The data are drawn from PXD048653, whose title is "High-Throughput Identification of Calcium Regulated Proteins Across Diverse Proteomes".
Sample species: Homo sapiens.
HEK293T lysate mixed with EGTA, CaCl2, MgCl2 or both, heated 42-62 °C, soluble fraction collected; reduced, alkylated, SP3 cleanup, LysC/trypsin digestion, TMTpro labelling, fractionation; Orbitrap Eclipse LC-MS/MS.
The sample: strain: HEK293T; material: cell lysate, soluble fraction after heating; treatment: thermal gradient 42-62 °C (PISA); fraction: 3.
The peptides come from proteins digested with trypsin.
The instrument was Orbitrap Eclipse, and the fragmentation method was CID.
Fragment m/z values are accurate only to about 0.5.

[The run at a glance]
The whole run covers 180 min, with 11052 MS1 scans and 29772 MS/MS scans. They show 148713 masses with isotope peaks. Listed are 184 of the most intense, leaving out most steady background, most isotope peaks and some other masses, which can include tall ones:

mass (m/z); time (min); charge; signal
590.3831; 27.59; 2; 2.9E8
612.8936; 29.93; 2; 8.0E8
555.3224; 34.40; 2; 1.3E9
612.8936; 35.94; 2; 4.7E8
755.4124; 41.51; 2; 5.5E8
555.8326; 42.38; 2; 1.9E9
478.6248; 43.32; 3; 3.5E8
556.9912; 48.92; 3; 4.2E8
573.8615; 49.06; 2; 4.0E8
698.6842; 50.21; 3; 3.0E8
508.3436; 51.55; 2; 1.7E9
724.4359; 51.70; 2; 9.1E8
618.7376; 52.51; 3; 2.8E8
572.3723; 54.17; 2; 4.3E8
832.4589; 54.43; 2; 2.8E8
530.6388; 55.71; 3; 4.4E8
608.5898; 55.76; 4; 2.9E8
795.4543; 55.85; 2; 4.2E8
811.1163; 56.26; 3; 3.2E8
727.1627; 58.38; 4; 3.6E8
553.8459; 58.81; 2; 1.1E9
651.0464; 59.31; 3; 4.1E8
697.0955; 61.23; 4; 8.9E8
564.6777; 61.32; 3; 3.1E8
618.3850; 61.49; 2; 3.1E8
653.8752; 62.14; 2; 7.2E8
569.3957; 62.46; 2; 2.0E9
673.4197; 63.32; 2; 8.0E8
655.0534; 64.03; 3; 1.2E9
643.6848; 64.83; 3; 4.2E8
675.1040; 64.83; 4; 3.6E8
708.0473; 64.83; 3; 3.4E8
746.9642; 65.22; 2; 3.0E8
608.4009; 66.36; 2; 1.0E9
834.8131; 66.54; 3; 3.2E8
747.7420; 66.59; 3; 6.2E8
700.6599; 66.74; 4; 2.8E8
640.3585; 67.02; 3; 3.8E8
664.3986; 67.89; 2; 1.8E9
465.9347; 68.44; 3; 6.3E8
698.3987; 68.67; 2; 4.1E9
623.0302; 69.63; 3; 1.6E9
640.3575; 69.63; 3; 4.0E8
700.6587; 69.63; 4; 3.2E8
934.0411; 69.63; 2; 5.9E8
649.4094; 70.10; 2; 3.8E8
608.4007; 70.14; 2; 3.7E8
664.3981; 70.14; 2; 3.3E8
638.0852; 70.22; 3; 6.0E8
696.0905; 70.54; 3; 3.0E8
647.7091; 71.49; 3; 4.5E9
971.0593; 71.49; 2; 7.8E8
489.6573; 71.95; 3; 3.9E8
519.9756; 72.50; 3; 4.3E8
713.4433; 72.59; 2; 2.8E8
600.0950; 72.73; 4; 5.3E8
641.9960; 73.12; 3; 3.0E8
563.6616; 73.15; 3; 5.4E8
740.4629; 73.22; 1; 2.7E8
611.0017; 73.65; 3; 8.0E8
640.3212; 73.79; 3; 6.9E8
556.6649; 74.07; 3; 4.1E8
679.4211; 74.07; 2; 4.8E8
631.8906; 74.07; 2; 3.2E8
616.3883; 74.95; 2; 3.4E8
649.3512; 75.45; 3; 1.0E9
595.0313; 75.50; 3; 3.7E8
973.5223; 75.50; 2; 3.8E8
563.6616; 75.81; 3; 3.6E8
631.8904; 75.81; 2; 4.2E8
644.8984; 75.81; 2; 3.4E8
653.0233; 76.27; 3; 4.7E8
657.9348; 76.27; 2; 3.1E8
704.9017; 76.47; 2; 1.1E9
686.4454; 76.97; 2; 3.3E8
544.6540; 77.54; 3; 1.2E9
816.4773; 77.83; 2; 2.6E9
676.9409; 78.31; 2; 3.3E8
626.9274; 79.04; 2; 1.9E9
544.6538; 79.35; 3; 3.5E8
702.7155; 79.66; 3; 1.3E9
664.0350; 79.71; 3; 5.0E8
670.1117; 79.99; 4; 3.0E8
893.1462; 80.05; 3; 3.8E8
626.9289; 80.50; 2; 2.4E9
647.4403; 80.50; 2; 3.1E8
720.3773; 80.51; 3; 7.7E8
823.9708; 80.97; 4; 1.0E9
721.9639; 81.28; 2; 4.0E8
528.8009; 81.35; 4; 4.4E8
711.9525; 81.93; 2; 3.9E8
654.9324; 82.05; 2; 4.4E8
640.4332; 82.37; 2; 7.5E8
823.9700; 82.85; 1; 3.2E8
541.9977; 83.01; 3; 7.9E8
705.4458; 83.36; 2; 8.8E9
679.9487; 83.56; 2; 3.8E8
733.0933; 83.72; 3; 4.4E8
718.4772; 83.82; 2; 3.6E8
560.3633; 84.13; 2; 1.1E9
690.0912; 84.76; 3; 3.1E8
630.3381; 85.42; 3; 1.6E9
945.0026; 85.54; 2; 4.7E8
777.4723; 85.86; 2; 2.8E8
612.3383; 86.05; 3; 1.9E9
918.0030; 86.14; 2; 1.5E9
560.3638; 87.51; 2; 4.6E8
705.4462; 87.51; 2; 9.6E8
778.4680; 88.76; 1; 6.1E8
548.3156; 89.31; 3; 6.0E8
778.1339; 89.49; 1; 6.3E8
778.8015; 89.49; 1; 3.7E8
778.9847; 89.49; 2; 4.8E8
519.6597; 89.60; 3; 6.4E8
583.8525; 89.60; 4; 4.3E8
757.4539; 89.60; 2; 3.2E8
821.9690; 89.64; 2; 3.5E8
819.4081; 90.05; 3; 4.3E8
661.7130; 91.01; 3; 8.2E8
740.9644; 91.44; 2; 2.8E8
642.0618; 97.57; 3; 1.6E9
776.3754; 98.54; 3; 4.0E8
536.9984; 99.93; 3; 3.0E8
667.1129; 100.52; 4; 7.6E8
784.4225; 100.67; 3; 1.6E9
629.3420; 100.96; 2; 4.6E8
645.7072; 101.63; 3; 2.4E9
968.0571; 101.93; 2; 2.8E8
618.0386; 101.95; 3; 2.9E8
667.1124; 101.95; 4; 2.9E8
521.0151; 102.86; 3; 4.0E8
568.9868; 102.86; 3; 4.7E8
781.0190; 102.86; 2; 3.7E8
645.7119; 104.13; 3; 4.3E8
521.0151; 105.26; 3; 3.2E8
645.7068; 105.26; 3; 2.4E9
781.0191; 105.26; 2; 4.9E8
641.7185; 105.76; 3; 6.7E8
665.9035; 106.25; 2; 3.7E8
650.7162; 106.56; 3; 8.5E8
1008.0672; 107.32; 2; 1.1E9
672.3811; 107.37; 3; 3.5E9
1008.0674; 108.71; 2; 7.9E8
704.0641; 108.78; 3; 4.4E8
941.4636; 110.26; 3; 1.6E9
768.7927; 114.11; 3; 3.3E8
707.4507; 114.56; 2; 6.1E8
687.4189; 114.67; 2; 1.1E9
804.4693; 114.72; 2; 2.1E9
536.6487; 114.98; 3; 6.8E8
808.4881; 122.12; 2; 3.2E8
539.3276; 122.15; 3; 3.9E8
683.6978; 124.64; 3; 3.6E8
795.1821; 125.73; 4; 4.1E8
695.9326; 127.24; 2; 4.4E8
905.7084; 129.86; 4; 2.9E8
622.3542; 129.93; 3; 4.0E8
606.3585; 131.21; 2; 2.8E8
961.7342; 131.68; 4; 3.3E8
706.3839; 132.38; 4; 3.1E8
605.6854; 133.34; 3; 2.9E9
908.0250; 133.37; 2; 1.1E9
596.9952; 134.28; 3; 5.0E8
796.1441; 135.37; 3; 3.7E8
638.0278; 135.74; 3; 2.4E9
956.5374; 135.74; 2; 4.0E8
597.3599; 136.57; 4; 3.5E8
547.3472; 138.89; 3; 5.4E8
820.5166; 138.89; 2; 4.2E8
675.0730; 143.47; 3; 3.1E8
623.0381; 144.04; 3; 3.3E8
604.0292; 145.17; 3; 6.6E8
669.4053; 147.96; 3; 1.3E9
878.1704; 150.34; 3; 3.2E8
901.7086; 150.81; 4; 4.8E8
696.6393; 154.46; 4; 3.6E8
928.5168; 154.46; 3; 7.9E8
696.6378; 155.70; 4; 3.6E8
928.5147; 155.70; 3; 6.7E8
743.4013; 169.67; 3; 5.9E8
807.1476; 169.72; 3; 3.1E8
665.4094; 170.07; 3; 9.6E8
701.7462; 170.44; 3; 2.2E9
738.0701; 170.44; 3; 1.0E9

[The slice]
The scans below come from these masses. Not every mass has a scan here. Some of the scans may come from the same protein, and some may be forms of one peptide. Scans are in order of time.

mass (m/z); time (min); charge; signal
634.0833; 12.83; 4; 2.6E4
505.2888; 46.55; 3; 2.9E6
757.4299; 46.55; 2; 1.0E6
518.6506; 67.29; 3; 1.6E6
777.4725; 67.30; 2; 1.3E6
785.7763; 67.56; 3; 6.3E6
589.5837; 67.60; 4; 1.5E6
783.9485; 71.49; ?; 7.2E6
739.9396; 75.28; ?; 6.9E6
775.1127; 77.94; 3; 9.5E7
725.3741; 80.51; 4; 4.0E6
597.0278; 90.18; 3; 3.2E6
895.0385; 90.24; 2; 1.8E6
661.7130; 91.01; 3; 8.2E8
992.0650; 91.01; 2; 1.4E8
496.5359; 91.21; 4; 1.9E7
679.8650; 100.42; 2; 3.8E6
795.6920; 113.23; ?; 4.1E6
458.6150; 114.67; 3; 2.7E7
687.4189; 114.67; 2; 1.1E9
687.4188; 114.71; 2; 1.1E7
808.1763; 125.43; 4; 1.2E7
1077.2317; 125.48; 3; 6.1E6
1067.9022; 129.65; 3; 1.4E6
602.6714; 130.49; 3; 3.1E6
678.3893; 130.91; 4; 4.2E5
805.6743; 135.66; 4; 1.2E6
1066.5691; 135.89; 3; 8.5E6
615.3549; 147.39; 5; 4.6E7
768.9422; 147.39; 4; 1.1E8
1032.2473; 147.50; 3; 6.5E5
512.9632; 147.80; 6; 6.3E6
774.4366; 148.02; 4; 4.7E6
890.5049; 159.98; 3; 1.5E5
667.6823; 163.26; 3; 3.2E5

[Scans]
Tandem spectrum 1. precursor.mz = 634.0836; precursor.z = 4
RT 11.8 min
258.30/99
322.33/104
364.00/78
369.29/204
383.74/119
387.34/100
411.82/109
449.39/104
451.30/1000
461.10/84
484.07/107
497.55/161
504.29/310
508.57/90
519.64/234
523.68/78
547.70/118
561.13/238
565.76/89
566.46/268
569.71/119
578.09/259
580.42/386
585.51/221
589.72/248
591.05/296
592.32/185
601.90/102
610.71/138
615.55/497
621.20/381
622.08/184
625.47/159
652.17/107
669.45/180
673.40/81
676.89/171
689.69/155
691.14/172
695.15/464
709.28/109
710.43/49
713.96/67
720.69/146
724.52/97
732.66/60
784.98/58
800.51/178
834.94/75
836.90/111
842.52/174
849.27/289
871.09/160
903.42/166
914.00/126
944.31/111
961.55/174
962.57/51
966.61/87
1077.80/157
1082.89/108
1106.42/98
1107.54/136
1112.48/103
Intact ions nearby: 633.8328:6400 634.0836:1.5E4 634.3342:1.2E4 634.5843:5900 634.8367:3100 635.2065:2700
Rank 1: unidentified

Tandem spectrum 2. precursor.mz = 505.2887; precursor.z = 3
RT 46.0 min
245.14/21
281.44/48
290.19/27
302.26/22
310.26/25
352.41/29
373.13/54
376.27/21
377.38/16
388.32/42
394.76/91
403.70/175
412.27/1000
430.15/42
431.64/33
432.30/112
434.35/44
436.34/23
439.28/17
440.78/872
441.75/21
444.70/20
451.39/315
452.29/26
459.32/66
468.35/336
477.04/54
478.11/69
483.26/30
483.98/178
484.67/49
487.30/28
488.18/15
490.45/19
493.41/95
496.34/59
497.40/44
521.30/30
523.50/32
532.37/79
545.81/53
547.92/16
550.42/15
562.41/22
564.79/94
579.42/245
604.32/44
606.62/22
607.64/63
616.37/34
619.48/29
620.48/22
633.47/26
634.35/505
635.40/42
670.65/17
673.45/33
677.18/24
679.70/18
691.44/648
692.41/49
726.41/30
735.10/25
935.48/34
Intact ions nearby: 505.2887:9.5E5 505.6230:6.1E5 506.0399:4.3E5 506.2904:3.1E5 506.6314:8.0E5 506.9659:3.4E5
Rank 1: (tmtpro)-DTLGPM(ox)QK(tmtpro) (firm)
Peak labels: y1 (451.39) | y2 (579.42) | y3 (726.41) | y4++ (412.27) | y5++ (440.78) | b2 (521.30) | b3 (634.35) | b4 (691.44) | b5++ (394.76) | b6 (935.48) | b6++ (468.35) | b3-H2O (616.37) | a2 (493.41) | y4-NH3++ or y4-H2O++ (403.70) | y1 isotope (452.29) | b3 isotope (635.40) | b4 isotope (692.41)

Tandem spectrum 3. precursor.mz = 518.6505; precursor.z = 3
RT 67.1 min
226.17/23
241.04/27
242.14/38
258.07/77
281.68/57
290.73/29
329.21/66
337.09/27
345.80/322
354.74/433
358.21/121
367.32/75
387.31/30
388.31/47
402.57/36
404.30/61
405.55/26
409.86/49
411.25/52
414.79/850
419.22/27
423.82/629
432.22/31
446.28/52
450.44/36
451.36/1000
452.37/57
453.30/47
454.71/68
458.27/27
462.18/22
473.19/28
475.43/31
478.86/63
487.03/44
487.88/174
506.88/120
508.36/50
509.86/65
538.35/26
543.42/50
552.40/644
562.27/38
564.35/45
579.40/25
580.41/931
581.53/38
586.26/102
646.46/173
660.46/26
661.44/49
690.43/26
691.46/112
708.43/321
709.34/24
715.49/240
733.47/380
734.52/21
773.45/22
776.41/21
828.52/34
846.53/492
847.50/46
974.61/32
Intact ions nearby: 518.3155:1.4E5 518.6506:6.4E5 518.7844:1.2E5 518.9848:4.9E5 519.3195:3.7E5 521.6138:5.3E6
Rank 1: (tmtpro)-VIESLQEK(tmtpro) (firm)
Peak labels: y1 (451.36) | y2 (580.41) | y3 (708.43) | y3++ (354.74) | y4++ (411.25) | b1 (404.30) | b3 (646.46) | b4 (733.47) | b5 (846.53) | b5++ (423.82) | b6 (974.61) | b6++ (487.88) | b7++ (552.40) | y3-H2O (690.43) | y3-NH3 (691.46) | b4-H2O (715.49) | b4-H2O++ (358.21) | b5-H2O (828.52) | b5-H2O++ (414.79) | y1 isotope (452.37) | y2 isotope (581.53) | y3 isotope (709.34) | b4 isotope (734.52) | b5 isotope (847.50)

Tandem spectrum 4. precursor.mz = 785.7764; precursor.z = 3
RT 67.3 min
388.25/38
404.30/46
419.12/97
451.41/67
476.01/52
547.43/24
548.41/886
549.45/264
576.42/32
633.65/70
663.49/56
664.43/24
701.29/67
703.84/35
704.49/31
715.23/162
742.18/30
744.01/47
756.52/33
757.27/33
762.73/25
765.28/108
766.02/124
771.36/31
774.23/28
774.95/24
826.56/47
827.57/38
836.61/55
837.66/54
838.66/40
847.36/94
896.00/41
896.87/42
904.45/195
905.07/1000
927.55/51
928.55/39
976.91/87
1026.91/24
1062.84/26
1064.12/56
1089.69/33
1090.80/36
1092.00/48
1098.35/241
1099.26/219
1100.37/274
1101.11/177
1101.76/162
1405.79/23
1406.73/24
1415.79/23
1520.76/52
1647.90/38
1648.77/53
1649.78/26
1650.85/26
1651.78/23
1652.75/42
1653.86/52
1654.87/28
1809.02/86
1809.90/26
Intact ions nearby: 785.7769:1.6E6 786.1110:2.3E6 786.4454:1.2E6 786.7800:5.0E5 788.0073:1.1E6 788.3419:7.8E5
Rank 1: (tmtpro)-VK(tmtpro)PW(diox)NYTYDPK(tmtpro) (good)
Peak labels: y1 (451.41) | y2 (548.41) | y3 (663.49) | y4 (826.56) | y5 (927.55) | y6 (1090.80) | y10++ (976.91) | b1 (404.30) | b2 (836.61) | b2++ (419.12) | b4++ (576.42) | b5++ (633.65) | b6++ (715.23) | b7++ (765.28) | b8++ (847.36) | b9++ (904.45) | b7-H2O++ (756.52) | y2 isotope (549.45) | y3 isotope (664.43)

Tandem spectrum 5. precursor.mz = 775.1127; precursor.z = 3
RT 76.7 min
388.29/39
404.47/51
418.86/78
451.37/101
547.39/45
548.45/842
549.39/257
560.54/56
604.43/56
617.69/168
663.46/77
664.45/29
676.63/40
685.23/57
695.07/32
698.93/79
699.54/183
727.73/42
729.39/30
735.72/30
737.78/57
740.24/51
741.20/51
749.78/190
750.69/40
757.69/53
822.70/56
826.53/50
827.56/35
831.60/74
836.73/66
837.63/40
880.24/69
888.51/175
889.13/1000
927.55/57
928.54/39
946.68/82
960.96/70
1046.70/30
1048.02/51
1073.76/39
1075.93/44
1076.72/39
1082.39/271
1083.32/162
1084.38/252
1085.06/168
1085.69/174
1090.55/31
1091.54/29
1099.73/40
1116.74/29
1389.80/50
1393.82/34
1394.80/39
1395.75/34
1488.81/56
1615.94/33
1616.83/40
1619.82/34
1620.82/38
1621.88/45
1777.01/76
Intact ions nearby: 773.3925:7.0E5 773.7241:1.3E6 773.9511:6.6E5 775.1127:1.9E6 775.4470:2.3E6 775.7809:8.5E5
Compared with scan 4, the neutral mass is about 31.99 Da lighter. Shared peaks include scan 4's b2, b2++, y1, y2, y3, y4, y5 and y6. Moved by the same mass, divided by the ion's charge: scan 4's b4++ to 560.54, b5++ to 617.69, b6++ to 698.93, b7++ to 749.78, b9++ to 888.51.
Rank 1: (tmtpro)-VK(tmtpro)PWNYTYDPK(tmtpro) (firm)
Peak labels: y1 (451.37) | y2 (548.45) | y3 (663.46) | y4 (826.53) | y5 (927.55) | y6 (1090.55) | b1 (404.47) | b2 (836.73) | b2++ (418.86) | b4++ (560.54) | b5++ (617.69) | b6++ (698.93) | b7++ (749.78) | b9++ (888.51) | y2 isotope (549.39) | y3 isotope (664.45) | b2 isotope (837.63) | y5 isotope (928.54)

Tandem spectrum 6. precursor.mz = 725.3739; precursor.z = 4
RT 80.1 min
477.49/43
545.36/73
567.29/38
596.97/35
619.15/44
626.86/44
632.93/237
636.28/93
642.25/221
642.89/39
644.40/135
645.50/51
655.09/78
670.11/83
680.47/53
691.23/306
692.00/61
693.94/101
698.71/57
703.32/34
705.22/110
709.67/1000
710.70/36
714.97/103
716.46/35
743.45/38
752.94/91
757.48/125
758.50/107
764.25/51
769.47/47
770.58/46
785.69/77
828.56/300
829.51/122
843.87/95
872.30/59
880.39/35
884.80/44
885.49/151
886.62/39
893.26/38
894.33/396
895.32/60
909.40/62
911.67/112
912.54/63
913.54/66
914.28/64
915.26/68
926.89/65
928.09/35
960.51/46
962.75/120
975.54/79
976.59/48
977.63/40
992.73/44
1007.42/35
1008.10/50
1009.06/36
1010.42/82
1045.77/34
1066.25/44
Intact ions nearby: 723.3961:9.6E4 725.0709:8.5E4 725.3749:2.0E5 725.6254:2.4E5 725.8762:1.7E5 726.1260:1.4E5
Rank 1: (tmtpro)-FDTTFESARPTQTHM(ox)ALVQLER (firm)
Peak labels: y4 (545.36) | y5 (644.40) | y6 (757.48) | y7 (828.56) | y8 (975.54) | b2 (567.29) | b4 (769.47) | b12++ (843.87) | b13++ (894.33) | b14++ (962.75) | b14+++ (642.25) | b15+++ (691.23) | b16+++ (714.97) | y5 isotope (645.50) | y7 isotope (829.51) | y8 isotope (976.59)

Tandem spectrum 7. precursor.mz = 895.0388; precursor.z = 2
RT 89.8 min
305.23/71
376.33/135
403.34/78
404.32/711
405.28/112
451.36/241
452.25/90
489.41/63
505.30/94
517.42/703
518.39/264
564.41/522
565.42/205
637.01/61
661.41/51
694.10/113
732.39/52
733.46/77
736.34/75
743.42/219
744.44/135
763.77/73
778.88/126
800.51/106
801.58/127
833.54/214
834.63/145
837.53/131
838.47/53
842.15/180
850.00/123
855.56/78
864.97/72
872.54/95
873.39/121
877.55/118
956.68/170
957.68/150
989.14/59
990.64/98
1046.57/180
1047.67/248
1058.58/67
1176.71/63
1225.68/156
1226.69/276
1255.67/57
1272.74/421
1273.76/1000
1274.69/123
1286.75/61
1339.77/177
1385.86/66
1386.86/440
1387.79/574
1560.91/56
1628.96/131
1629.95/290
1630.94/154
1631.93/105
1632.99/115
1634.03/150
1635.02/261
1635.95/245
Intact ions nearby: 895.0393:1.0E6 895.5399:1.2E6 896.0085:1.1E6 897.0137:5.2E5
Rank 1: (tmtpro)-VLPEGVGPGDIK(tmtpro) (firm)
Peak labels: y1 (451.36) | y2 (564.41) | y4 (736.34) | y5 (833.54) | y8 (1046.57) | y10 (1272.74) | y10++ (637.01) | y11 (1385.86) | b1 (404.32) | b2 (517.42) | b4 (743.42) | b5 (800.51) | b7 (956.68) | b10 (1225.68) | y3-H2O (661.41) | y6-H2O (872.54) | y10-NH3 (1255.67) | a1 (376.33) | a2 (489.41) | b1 isotope (405.28) | y1 isotope (452.25) | b2 isotope (518.39) | y2 isotope (565.42) | b4 isotope (744.44) | y5 isotope (834.63)

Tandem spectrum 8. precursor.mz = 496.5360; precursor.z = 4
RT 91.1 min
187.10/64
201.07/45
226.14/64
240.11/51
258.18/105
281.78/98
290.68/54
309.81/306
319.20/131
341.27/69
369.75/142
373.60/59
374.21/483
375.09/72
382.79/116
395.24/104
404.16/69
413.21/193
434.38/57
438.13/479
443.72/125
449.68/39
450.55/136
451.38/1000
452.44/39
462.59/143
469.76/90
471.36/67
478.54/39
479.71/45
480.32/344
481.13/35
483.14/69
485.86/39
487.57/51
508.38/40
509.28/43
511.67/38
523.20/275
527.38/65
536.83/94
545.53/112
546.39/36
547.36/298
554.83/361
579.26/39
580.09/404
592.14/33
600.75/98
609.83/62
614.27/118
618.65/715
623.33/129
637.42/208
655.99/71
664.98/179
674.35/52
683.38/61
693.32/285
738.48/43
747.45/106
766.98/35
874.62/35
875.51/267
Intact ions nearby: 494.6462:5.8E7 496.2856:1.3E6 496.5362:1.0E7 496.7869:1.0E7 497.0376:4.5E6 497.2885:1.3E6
Rank 1: (tmtpro)-ELAEQLGLSTGEK(tmtpro) (firm)
Peak labels: y1 (451.38) | y2++ (290.68) | y3 (637.42) | y3++ (319.20) | y4 (738.48) | y4++ (369.75) | y6++ (469.76) | y8++ (554.83) | y9++ (618.65) | y10++ (683.38) | b2 (547.36) | b3++ (309.81) | b4 (747.45) | b4++ (374.21) | b5 (875.51) | b7++ (523.20) | b8++ (580.09) | b9++ (623.33) | b10-H2O++ (664.98) | y1 isotope (452.44)

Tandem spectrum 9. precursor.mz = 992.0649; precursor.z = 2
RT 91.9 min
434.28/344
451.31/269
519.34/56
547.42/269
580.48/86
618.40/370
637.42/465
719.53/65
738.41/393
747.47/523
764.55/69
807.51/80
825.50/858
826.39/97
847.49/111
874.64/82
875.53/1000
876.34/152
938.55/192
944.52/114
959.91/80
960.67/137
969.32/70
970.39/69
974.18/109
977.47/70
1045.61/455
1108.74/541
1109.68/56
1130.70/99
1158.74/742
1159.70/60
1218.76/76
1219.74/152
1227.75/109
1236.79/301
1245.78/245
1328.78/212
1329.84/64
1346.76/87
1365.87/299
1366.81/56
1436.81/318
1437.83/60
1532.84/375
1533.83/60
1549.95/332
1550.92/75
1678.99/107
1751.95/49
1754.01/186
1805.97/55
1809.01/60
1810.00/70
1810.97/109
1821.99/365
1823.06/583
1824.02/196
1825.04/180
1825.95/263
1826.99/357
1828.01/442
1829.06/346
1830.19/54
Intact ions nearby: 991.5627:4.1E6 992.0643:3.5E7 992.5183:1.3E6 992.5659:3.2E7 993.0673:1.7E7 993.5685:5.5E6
Same neutral mass as scan 8, at another charge. Shared peaks include that scan's b2, b4, b5, y1, y3 and y4.
Rank 1: (tmtpro)-ELAEQLGLSTGEK(tmtpro) (firm)
Peak labels: y1 (451.31) | y2 (580.48) | y3 (637.42) | y4 (738.41) | y5 (825.50) | y6 (938.55) | y8 (1108.74) | y9 (1236.79) | y10 (1365.87) | y11 (1436.81) | y12 (1549.95) | b1 (434.28) | b2 (547.42) | b3 (618.40) | b4 (747.47) | b5 (875.53) | b7 (1045.61) | b8 (1158.74) | b9 (1245.78) | b10 (1346.76) | b12 (1532.84) | y5-H2O (807.51) | y7-H2O (977.47) | y9-H2O (1218.76) | y9-NH3 (1219.74) | b9-H2O (1227.75) | b10-H2O (1328.78) | a2 (519.34) | a4 (719.53) | a5 (847.49) | a6 (960.67) | a8 (1130.70) | y5 isotope (826.39) | b5 isotope (876.34) | y8 isotope (1109.68) | b8 isotope (1159.70) | y10 isotope (1366.81) | y11 isotope (1437.83) | b12 isotope (1533.83) | y12 isotope (1550.92)

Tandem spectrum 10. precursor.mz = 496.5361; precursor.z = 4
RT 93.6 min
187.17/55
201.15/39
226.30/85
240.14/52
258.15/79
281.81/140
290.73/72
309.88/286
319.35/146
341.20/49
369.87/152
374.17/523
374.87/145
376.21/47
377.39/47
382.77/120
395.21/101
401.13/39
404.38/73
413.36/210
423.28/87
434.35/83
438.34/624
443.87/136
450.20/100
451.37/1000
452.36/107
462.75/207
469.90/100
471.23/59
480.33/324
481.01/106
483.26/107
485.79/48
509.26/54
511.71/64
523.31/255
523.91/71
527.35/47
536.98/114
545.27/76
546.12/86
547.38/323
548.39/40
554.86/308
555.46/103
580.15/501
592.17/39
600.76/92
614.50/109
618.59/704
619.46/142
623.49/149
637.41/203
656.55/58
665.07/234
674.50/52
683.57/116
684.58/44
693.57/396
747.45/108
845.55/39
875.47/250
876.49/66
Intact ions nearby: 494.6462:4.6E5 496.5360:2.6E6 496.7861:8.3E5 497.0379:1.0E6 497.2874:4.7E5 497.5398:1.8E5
Same neutral mass as scan 9, at another charge, but 2 min later. Shared peaks include scan 9's b2, b4, b5, y1 and y3.
Rank 1: (tmtpro)-ELAEQLGLSTGEK(tmtpro) (firm)
Peak labels: y1 (451.37) | y1++ (226.30) | y2++ (290.73) | y3 (637.41) | y3++ (319.35) | y4++ (369.87) | y5++ (413.36) | y6++ (469.90) | y8++ (554.86) | y10++ (683.57) | b2 (547.38) | b4 (747.45) | b5 (875.47) | b5++ (438.34) | b7++ (523.31) | b8++ (580.15) | b9++ (623.49) | b6-H2O++ (485.79) | b9-H2O++ (614.50) | b10-H2O++ (665.07) | b11-H2O++ (693.57) | b1 or y1-NH3 (434.35) | y9++ or b3 (618.59) | y1 isotope (452.36) | b2 isotope (548.39) | b5 isotope (876.49)

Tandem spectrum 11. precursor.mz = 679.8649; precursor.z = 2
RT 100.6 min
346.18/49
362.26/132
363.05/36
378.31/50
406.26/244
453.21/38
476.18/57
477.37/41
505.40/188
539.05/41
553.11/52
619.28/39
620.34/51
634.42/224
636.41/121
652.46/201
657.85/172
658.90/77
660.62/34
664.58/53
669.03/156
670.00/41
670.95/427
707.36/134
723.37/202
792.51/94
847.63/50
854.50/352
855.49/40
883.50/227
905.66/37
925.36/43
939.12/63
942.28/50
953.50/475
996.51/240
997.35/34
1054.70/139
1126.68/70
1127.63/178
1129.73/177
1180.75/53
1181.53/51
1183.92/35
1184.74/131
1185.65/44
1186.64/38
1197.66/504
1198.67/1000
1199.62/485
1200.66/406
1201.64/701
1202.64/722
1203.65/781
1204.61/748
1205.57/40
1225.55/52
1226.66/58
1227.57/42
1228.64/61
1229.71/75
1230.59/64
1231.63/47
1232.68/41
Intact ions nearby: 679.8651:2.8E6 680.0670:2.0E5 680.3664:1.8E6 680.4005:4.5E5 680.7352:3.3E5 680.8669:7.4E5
Rank 1: (tmtpro)-TVFAC(cam)LMGR (firm)
Peak labels: y5 (636.41) | y6 (707.36) | y7 (854.50) | y8 (953.50) | b1 (406.26) | b2 (505.40) | b3 (652.46) | b4 (723.37) | b5 (883.50) | b6 (996.51) | b7 (1127.63) | b8 (1184.74) | y3-NH3 (346.18) | y5-NH3 (619.28) | b3-H2O (634.42) | a1 (378.31) | parent-H2O++ (670.95) | b6 isotope (997.35) | b8 isotope (1185.65)

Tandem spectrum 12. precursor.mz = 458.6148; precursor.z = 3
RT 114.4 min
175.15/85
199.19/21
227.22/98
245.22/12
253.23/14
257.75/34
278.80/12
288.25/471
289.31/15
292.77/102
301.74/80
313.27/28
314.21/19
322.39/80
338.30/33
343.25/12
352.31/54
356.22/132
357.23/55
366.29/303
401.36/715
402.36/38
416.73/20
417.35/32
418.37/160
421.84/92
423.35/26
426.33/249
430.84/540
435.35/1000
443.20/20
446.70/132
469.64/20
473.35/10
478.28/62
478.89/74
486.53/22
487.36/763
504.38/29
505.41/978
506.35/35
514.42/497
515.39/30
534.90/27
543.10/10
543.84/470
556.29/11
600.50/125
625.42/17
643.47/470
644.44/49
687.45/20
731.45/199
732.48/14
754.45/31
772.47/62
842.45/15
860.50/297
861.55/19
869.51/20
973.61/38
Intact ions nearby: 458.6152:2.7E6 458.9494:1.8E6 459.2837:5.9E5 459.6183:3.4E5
Rank 1: (tmtpro)-LSPEELLLR (firm)
Peak labels: y1 (175.15) | y2 (288.25) | y3 (401.36) | y4 (514.42) | y4++ (257.75) | y5 (643.47) | y5++ (322.39) | y6 (772.47) | y7 (869.51) | y7++ (435.35) | b1 (418.37) | b2 (505.41) | b4 (731.45) | b4++ (366.29) | b5 (860.50) | b5++ (430.84) | b6 (973.61) | b7++ (543.84) | b8++ (600.50) | y5-H2O++ (313.27) | y6-H2O (754.45) | y7-H2O++ (426.33) | b5-H2O++ (421.84) | b7-H2O++ (534.90) | b6++ or b2-H2O (487.36) | y3 isotope (402.36) | b2 isotope (506.35) | y4 isotope (515.39) | y5 isotope (644.44) | b4 isotope (732.48) | b5 isotope (861.55)

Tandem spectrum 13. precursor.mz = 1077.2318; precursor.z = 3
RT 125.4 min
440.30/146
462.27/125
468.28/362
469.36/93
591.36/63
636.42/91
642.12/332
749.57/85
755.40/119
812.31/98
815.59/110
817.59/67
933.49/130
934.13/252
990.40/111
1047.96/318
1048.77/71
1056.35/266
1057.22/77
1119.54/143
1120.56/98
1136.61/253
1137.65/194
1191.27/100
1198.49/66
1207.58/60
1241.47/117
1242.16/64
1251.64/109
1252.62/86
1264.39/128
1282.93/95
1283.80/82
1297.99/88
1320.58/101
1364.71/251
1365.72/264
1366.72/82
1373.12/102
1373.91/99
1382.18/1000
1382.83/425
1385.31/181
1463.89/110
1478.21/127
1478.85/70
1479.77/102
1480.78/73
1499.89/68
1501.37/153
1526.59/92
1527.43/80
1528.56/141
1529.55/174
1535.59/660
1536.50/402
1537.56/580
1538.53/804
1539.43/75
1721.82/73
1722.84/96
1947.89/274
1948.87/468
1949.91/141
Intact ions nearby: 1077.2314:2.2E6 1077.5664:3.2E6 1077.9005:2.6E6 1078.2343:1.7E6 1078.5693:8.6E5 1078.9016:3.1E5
Rank 1: (tmtpro)-YPALTK(tmtpro)PENQDIDW(diox)TLLEGETR (good)
Peak labels: y4 (462.27) | y5 (591.36) | y7 (817.59) | y9 (1136.61) | y10 (1251.64) | y11 (1364.71) | y12 (1479.77) | y14 (1721.82) | y16 (1947.89) | y18++ (1241.47) | y19++ (1297.99) | y21++ (1382.18) | b1 (468.28) | b3 (636.42) | b4 (749.57) | b6 (1282.93) | b6++ (642.12) | b8++ (755.40) | b9++ (812.31) | b11++ (933.49) | b12++ (990.40) | b13++ (1047.96) | b15++ (1207.58) | b17++ (1320.58) | b20++ (1478.21) | b21++ (1528.56) | y9-NH3 (1119.54) | a1 (440.30) | b1 isotope (469.36) | y9-NH3 isotope (1120.56) | y9 isotope (1137.65) | y10 isotope (1252.62) | b6 isotope (1283.80) | y11 isotope (1365.72) | y12 isotope (1480.78)

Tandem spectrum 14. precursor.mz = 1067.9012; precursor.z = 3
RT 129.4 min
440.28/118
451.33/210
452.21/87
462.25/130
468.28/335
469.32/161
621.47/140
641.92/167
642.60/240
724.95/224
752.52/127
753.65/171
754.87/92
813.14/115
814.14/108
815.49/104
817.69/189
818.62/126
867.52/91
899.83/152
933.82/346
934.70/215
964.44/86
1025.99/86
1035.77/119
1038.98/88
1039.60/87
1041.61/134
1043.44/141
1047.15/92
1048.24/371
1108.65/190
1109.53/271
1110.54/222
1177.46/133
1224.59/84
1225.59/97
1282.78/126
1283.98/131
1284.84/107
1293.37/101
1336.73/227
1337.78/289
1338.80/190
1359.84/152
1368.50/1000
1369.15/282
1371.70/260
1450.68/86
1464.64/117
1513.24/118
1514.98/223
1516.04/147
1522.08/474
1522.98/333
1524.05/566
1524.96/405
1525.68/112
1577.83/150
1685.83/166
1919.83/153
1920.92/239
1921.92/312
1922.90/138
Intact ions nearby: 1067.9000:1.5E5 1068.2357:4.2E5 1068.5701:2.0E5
Rank 1: (tmtpro)-YPALTK(tmtpro)PENQDIDW(kyn)TLLEGETR (speculative)
Peak labels: y4 (462.25) | y7 (817.69) | y9 (1108.65) | y11 (1336.73) | y16 (1919.83) | y19++ (1283.98) | b1 (468.28) | b6 (1282.78) | b6++ (641.92) | b11++ (933.82) | a1 (440.28) | y7 isotope (818.62)

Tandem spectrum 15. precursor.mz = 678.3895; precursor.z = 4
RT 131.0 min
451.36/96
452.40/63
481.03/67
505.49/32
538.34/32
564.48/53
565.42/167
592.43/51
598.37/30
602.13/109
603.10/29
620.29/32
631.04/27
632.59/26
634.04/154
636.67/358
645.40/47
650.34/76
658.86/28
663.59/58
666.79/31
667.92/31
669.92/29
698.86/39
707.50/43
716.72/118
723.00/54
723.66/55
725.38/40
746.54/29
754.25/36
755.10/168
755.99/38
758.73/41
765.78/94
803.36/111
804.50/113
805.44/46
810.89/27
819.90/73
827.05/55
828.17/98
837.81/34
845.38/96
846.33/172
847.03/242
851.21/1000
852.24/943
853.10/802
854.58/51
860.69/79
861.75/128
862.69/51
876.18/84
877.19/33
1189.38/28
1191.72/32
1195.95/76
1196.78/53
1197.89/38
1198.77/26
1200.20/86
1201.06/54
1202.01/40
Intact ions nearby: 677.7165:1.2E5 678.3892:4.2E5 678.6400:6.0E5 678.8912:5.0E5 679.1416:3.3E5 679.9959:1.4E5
Rank 1: (tmtpro)-TVSPDRLELEAAQK(tmtpro)FLER (firm)
Peak labels: y8++ (634.04) | y10++ (755.10) | y12++ (876.18) | y13+++ (636.67) | b3 (592.43) | b5 (804.50) | b8++ (602.13) | b10++ (723.00) | b14+++ (716.72) | b15+++ (765.78) | b16+++ (803.36) | b17+++ (846.33) | b5 isotope (805.44)

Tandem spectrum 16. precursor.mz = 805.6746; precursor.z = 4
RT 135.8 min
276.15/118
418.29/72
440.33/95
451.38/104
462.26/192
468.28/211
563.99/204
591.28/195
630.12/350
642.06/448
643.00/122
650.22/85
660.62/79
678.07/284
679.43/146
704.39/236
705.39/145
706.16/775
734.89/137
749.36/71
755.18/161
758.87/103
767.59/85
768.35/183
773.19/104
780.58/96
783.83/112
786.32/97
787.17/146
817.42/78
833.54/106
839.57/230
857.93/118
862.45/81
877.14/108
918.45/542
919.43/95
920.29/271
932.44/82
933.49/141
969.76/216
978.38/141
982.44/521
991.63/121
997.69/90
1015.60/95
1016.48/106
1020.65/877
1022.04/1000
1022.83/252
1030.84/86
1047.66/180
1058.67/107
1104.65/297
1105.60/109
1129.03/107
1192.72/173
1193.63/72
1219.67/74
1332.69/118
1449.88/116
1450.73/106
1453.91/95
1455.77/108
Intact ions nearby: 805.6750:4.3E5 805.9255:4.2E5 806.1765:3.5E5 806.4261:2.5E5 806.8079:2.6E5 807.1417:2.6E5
Relative to scan 13, this peptide measures about 10.00 Da lighter. Recurring here: scan 13's b1, b4, b6++, b8++, y4, y5 and y7.
Rank 1: (tmtpro)-YPALTK(tmtpro)PENQDIDWTLLEGETR with a sodium ion in place of a proton (+21.982 Da) (unlocalised) (good)
Peak labels: y2 (276.15) | y4 (462.26) | y5 (591.28) | y6 (704.39) | y7 (817.42) | y8 (918.45) | y9 (1104.65) | y10 (1219.67) | y11 (1332.69) | y16++ (969.76) | y19+++ (862.45) | b1 (468.28) | b4 (749.36) | b6++ (642.06) | b8++ (755.18) | b13++ (1058.67) | a1 (440.33) | y8 isotope (919.43) | y9 isotope (1105.60)

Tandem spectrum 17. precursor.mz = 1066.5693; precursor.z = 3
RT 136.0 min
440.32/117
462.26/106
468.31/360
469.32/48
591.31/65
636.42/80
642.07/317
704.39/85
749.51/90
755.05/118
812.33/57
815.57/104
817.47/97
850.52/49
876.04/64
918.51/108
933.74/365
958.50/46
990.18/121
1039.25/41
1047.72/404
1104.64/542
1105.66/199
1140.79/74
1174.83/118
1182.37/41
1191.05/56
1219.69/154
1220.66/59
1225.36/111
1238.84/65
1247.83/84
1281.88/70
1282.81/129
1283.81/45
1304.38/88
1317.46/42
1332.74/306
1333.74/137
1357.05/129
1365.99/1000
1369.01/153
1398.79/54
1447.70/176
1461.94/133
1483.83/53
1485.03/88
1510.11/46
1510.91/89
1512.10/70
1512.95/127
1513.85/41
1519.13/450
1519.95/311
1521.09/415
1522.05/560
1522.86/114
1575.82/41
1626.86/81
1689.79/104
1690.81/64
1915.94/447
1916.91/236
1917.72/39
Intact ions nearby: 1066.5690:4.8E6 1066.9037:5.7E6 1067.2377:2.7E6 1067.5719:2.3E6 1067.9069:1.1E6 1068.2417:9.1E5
Relative to scan 16, this peptide measures about 21.98 Da lighter. Recurring here: scan 16's y4, y5, y6, y7, y8, y9, y10 and y11. Shifted by that mass, divided by the ion's charge: that scan's b13++ to 1047.72, y16++ to 958.50.
Rank 1: (tmtpro)-YPALTK(tmtpro)PENQDIDWTLLEGETR (firm)
Peak labels: y4 (462.26) | y5 (591.31) | y6 (704.39) | y7 (817.47) | y8 (918.51) | y9 (1104.64) | y10 (1219.69) | y11 (1332.74) | y12 (1447.70) | y13 (1575.82) | y14 (1689.79) | y16 (1915.94) | y16++ (958.50) | y17++ (1174.83) | y18++ (1225.36) | y19++ (1281.88) | y20++ (1317.46) | y21++ (1365.99) | b1 (468.31) | b3 (636.42) | b4 (749.51) | b5 (850.52) | b6 (1282.81) | b6++ (642.07) | b8++ (755.05) | b10++ (876.04) | b11++ (933.74) | b12++ (990.18) | b13++ (1047.72) | b14++ (1140.79) | b15++ (1191.05) | b16++ (1247.83) | b17++ (1304.38) | b18++ (1369.01) | b20++ (1461.94) | b15-H2O++ (1182.37) | b16-H2O++ (1238.84) | a1 (440.32) | b1 isotope (469.32) | y9 isotope (1105.66) | y10 isotope (1220.66) | b6 isotope (1283.81) | y11 isotope (1333.74) | y14 isotope (1690.81) | y16 isotope (1916.91)

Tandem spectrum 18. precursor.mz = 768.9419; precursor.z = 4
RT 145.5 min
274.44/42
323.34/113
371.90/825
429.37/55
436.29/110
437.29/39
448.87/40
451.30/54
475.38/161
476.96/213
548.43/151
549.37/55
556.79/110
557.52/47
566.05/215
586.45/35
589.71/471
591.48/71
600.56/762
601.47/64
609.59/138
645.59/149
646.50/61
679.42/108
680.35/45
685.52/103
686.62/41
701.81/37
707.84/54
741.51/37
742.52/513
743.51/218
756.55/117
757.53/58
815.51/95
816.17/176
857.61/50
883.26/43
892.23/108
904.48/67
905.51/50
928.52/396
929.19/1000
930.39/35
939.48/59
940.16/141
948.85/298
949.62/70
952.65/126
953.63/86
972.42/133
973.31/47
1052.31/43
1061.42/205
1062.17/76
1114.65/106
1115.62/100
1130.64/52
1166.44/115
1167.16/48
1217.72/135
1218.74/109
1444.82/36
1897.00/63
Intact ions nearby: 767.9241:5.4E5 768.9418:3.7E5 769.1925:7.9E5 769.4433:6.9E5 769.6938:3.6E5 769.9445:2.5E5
Rank 1: (tmtpro)-GIPLATGDTSPEPELLPGAPLPPPK(tmtpro) (firm)
Peak labels: y1 (451.30) | y2 (548.43) | y3 (645.59) | y3++ (323.34) | y4 (742.52) | y4++ (371.90) | y6 (952.65) | y6++ (476.96) | y9++ (589.71) | y13++ (815.51) | y15++ (928.52) | y16++ (972.42) | b2 (475.38) | b4 (685.52) | b5 (756.55) | b6 (857.61) | b6++ (429.37) | b9 (1130.64) | b9++ (566.05) | b10 (1217.72) | b10++ (609.59) | b15++ (892.23) | b16++ (948.85) | b19++ (1061.42) | b21++ (1166.44) | b15-H2O++ (883.26) | b16-H2O++ (939.48) | b19-H2O++ (1052.31) | y2 isotope (549.37) | y3 isotope (646.50) | b4 isotope (686.62) | y4 isotope (743.51) | b5 isotope (757.53) | y6 isotope (953.63) | b10 isotope (1218.74)

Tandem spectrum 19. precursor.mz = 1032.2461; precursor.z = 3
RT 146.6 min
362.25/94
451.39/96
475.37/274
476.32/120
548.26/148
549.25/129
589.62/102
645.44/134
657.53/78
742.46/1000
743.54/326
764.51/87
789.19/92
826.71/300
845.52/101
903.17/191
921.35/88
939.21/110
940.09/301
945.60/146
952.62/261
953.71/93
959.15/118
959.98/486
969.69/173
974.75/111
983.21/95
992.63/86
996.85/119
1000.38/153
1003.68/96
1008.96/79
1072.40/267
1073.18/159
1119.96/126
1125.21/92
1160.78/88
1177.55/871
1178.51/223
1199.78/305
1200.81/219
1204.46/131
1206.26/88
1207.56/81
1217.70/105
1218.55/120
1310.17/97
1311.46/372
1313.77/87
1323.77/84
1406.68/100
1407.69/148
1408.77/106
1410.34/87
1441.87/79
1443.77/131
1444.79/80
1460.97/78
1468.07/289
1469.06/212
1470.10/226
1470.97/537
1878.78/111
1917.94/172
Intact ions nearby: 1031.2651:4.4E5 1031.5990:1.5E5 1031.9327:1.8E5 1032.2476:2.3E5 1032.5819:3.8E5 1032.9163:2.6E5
Against scan 18, this peptide measures about 21.98 Da heavier. Shared peaks include that scan's b2, b10, y1, y2, y3, y4, y6 and y9++. Shifted by that mass, divided by the ion's charge: that scan's b15++ to 903.17, b16++ to 959.98, b19++ to 1072.40, y13++ to 826.71, y16++ to 983.21.
Rank 1: (tmtpro)-GIPLATGDTSPEPELLPGAPLPPPK(tmtpro) with a sodium ion in place of a proton (+21.982 Da) (unlocalised) (good)
Peak labels: y1 (451.39) | y2 (548.26) | y3 (645.44) | y4 (742.46) | y6 (952.62) | y9 (1177.55) | y9++ (589.62) | y13++ (826.71) | y16++ (983.21) | y19++ (1119.96) | b1 (362.25) | b2 (475.37) | b10 (1217.70) | b12 (1443.77) | b15++ (903.17) | b16 (1917.94) | b16++ (959.98) | b19++ (1072.40) | b10-H2O (1199.78) | b24-H2O++ (1313.77) | a4 (657.53) | b2 isotope (476.32) | y4 isotope (743.54) | y6 isotope (953.71) | y9 isotope (1178.51) | b10-H2O isotope (1200.81) | b12 isotope (1444.79)

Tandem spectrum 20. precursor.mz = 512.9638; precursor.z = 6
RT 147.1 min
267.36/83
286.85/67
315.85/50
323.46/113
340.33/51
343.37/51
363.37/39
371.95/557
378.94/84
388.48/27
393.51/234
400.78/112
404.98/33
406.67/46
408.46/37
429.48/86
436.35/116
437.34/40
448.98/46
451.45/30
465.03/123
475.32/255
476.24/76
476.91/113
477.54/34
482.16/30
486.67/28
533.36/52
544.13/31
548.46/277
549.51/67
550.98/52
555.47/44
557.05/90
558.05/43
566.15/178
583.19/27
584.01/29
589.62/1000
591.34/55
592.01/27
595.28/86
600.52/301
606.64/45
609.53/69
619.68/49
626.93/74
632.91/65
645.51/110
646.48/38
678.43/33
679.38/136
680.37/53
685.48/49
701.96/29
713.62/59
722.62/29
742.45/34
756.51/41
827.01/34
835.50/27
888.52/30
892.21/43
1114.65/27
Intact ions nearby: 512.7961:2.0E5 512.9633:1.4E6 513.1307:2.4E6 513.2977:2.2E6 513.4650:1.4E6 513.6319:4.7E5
The same neutral mass as scan 18, in a different charge state, but 2 min later. The peaks in common include that scan's y1, y2, y3, y3++, y4, y4++, y6++ and y9++.
Rank 1: (tmtpro)-GIPLATGDTSPEPELLPGAPLPPPK(tmtpro) (good)
Peak labels: y1 (451.45) | y2 (548.46) | y3 (645.51) | y3++ (323.46) | y4 (742.45) | y4++ (371.95) | y6++ (476.91) | y9++ (589.62) | b2 (475.32) | b4 (685.48) | b5 (756.51) | b5++ (378.94) | b6++ (429.48) | b9++ (566.15) | b12++ (722.62) | b14++ (835.50) | b15++ (892.21) | b2 isotope (476.24) | y2 isotope (549.51) | y3 isotope (646.48)

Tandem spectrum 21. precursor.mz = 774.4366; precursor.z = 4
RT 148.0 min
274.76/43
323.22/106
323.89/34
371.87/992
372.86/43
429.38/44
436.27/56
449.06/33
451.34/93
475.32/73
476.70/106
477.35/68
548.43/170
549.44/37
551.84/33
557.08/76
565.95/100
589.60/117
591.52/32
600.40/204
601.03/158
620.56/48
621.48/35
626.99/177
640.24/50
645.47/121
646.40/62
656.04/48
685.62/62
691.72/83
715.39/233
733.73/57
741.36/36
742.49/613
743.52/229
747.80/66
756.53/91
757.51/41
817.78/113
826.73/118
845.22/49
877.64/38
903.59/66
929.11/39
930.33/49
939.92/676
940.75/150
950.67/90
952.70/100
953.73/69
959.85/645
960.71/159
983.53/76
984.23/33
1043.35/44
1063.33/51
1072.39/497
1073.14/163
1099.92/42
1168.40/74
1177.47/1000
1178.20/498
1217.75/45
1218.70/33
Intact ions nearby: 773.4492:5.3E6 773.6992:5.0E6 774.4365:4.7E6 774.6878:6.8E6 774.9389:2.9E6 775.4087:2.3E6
The same neutral mass as scan 19, at another charge. The peaks in common include scan 19's b19++, y1, y2, y3, y4, y6, y9++ and y13++.
Rank 1: (tmtpro)-GIPLATGDTSPEPELLPGAPLPPPK(tmtpro) and a sodium ion in place of a proton (+21.982 Da), position not fixed by the fragments (good)
Peak labels: y1 (451.34) | y2 (548.43) | y2++ (274.76) | y3 (645.47) | y3++ (323.22) | y4 (742.49) | y4++ (371.87) | y6 (952.70) | y9++ (589.60) | y13++ (826.73) | y15++ (939.92) | b2 (475.32) | b4 (685.62) | b5 (756.53) | b9++ (565.95) | b10 (1217.75) | b16++ (959.85) | b19++ (1072.39) | b21++ (1177.47) | b16-H2O++ (950.67) | y2 isotope (549.44) | y3 isotope (646.40) | y4 isotope (743.52) | b5 isotope (757.51) | y6 isotope (953.73) | b10 isotope (1218.70)

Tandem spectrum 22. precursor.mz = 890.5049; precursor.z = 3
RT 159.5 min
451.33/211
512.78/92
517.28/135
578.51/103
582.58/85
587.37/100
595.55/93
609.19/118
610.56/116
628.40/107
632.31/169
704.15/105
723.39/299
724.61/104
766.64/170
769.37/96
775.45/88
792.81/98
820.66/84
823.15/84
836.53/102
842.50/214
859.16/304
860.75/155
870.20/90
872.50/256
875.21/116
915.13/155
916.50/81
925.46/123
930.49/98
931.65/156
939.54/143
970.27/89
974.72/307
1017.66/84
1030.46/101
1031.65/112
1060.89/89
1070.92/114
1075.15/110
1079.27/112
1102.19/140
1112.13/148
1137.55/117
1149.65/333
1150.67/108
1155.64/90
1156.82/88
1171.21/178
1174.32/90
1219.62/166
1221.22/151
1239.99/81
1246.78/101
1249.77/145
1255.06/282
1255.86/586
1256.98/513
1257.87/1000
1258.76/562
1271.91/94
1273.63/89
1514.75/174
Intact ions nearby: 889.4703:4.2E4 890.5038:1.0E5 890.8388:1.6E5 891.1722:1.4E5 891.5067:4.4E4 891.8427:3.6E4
Rank 1: (tmtpro)-SSAYESLMEIVK(tmtpro)NSAK(tmtpro) (good)
Peak labels: y1 (451.33) | y4 (723.39) | y5 (1155.64) | y13++ (1060.89) | b5 (842.50) | b8++ (587.37) | b11 (1514.75) | y5++ or b8-H2O++ (578.51)

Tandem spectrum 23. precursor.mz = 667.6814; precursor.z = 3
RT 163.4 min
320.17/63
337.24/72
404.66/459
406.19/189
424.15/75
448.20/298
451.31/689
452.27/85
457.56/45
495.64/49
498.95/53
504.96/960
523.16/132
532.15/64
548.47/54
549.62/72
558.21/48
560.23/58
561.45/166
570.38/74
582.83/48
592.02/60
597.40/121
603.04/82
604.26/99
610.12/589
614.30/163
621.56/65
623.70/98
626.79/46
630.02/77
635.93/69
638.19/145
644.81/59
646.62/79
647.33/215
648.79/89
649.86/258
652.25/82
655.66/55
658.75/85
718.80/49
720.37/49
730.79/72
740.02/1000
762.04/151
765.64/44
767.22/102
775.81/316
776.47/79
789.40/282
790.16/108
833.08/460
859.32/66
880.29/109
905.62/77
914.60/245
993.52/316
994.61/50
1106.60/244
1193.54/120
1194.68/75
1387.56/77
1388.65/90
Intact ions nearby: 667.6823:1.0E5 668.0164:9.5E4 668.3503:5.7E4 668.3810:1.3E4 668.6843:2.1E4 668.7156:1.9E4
Rank 1: (ac)-MYSVEDLLISHGYK(tmtpro) (firm)
Peak labels: y1 (451.31) | y2 (614.30) | y4++ (404.66) | y5++ (448.20) | y6++ (504.96) | y7++ (561.45) | y10++ (740.02) | y11++ (789.40) | y12++ (833.08) | y13++ (914.60) | y13+++ (610.12) | b3 (424.15) | b4 (523.16) | b5 (652.25) | b6 (767.22) | b7 (880.29) | b8 (993.52) | b9 (1106.60) | b10 (1193.54) | b10++ (597.40) | b12 (1387.56) | b13++ (775.81) | y13-H2O++ (905.62) | b3-H2O or y8-H2O+++ (406.19) | y1 isotope (452.27) | b8 isotope (994.61) | b10 isotope (1194.68)

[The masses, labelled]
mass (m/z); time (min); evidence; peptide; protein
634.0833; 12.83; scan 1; unassigned; -
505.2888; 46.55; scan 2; (tmtpro)-DTLGPM(ox)QK(tmtpro); EIF3G
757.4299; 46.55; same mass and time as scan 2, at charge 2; (tmtpro)-DTLGPM(ox)QK(tmtpro); EIF3G
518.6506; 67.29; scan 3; (tmtpro)-VIESLQEK(tmtpro); JCAD
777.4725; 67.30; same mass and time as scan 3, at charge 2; (tmtpro)-VIESLQEK(tmtpro); JCAD
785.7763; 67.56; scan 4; (tmtpro)-VK(tmtpro)PW(diox)NYTYDPK(tmtpro); GYG1
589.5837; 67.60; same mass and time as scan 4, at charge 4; (tmtpro)-VK(tmtpro)PW(diox)NYTYDPK(tmtpro); GYG1
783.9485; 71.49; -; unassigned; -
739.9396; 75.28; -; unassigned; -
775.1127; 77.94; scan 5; (tmtpro)-VK(tmtpro)PWNYTYDPK(tmtpro); GYG1
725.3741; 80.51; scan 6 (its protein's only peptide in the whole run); (tmtpro)-FDTTFESARPTQTHM(ox)ALVQLER; SIRT6 (rests on one peptide)
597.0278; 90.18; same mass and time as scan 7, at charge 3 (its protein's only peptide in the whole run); (tmtpro)-VLPEGVGPGDIK(tmtpro); RFX1 (rests on one peptide)
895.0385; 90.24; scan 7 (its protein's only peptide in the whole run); (tmtpro)-VLPEGVGPGDIK(tmtpro); RFX1 (rests on one peptide)
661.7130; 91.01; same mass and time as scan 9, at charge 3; (tmtpro)-ELAEQLGLSTGEK(tmtpro); EIF3G
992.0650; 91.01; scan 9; (tmtpro)-ELAEQLGLSTGEK(tmtpro); EIF3G
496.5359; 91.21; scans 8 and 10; (tmtpro)-ELAEQLGLSTGEK(tmtpro); EIF3G
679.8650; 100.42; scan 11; (tmtpro)-TVFAC(cam)LMGR; PLS3
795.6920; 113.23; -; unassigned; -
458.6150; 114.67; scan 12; (tmtpro)-LSPEELLLR; PLS3 (or a close relative)
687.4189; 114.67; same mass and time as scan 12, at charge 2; (tmtpro)-LSPEELLLR; PLS3 (or a close relative)
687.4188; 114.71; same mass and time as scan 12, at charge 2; (tmtpro)-LSPEELLLR; PLS3 (or a close relative)
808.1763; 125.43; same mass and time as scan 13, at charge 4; (tmtpro)-YPALTK(tmtpro)PENQDIDW(diox)TLLEGETR; PLS3
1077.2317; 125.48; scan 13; (tmtpro)-YPALTK(tmtpro)PENQDIDW(diox)TLLEGETR; PLS3
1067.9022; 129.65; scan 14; (tmtpro)-YPALTK(tmtpro)PENQDIDW(kyn)TLLEGETR (only a guess); PLS3, if the peptide is right
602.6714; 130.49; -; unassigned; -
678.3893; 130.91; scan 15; (tmtpro)-TVSPDRLELEAAQK(tmtpro)FLER; KPNB1
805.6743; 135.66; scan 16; (tmtpro)-YPALTK(tmtpro)PENQDIDWTLLEGETR with a sodium ion in place of a proton (+21.982 Da); the site is not settled; PLS3
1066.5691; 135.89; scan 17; (tmtpro)-YPALTK(tmtpro)PENQDIDWTLLEGETR; PLS3
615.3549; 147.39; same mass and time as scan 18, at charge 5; (tmtpro)-GIPLATGDTSPEPELLPGAPLPPPK(tmtpro); EIF3G
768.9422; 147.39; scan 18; (tmtpro)-GIPLATGDTSPEPELLPGAPLPPPK(tmtpro); EIF3G
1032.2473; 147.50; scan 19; (tmtpro)-GIPLATGDTSPEPELLPGAPLPPPK(tmtpro), carrying a sodium ion in place of a proton (+21.982 Da) at an undetermined site; EIF3G
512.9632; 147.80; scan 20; (tmtpro)-GIPLATGDTSPEPELLPGAPLPPPK(tmtpro); EIF3G
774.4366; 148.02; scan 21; (tmtpro)-GIPLATGDTSPEPELLPGAPLPPPK(tmtpro) with a sodium ion in place of a proton (+21.982 Da); the site is not settled; EIF3G
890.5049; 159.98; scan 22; (tmtpro)-SSAYESLMEIVK(tmtpro)NSAK(tmtpro); KPNB1
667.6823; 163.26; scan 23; (ac)-MYSVEDLLISHGYK(tmtpro); JCAD

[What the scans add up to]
- Scans 2, 8, 9, 10, 18, 19, 20 and 21: 3 peptides of Eukaryotic translation initiation factor 3 subunit G (EIF3G, O75821). These scans cover residues 33-57 and 173-193 of its 320 residues.
- Scans 3 and 23: 2 peptides of Junctional cadherin 5-associated protein (JCAD, Q9P266). These scans cover residues 1-14 and 1239-1246 of its 1359 residues.
- Scans 11, 12, 13, 16 and 17: 3 peptides of Plastin-3 (PLS3, P13797). These scans cover residues 267-275, 377-398 and 617-625 of its 630 residues. 1 of the peptides could also come from a close relative. Scan 14 may belong here too.
- Scans 15 and 22: 2 peptides of Importin subunit beta-1 (KPNB1, Q14974). These scans cover residues 10-27 and 526-541 of its 876 residues.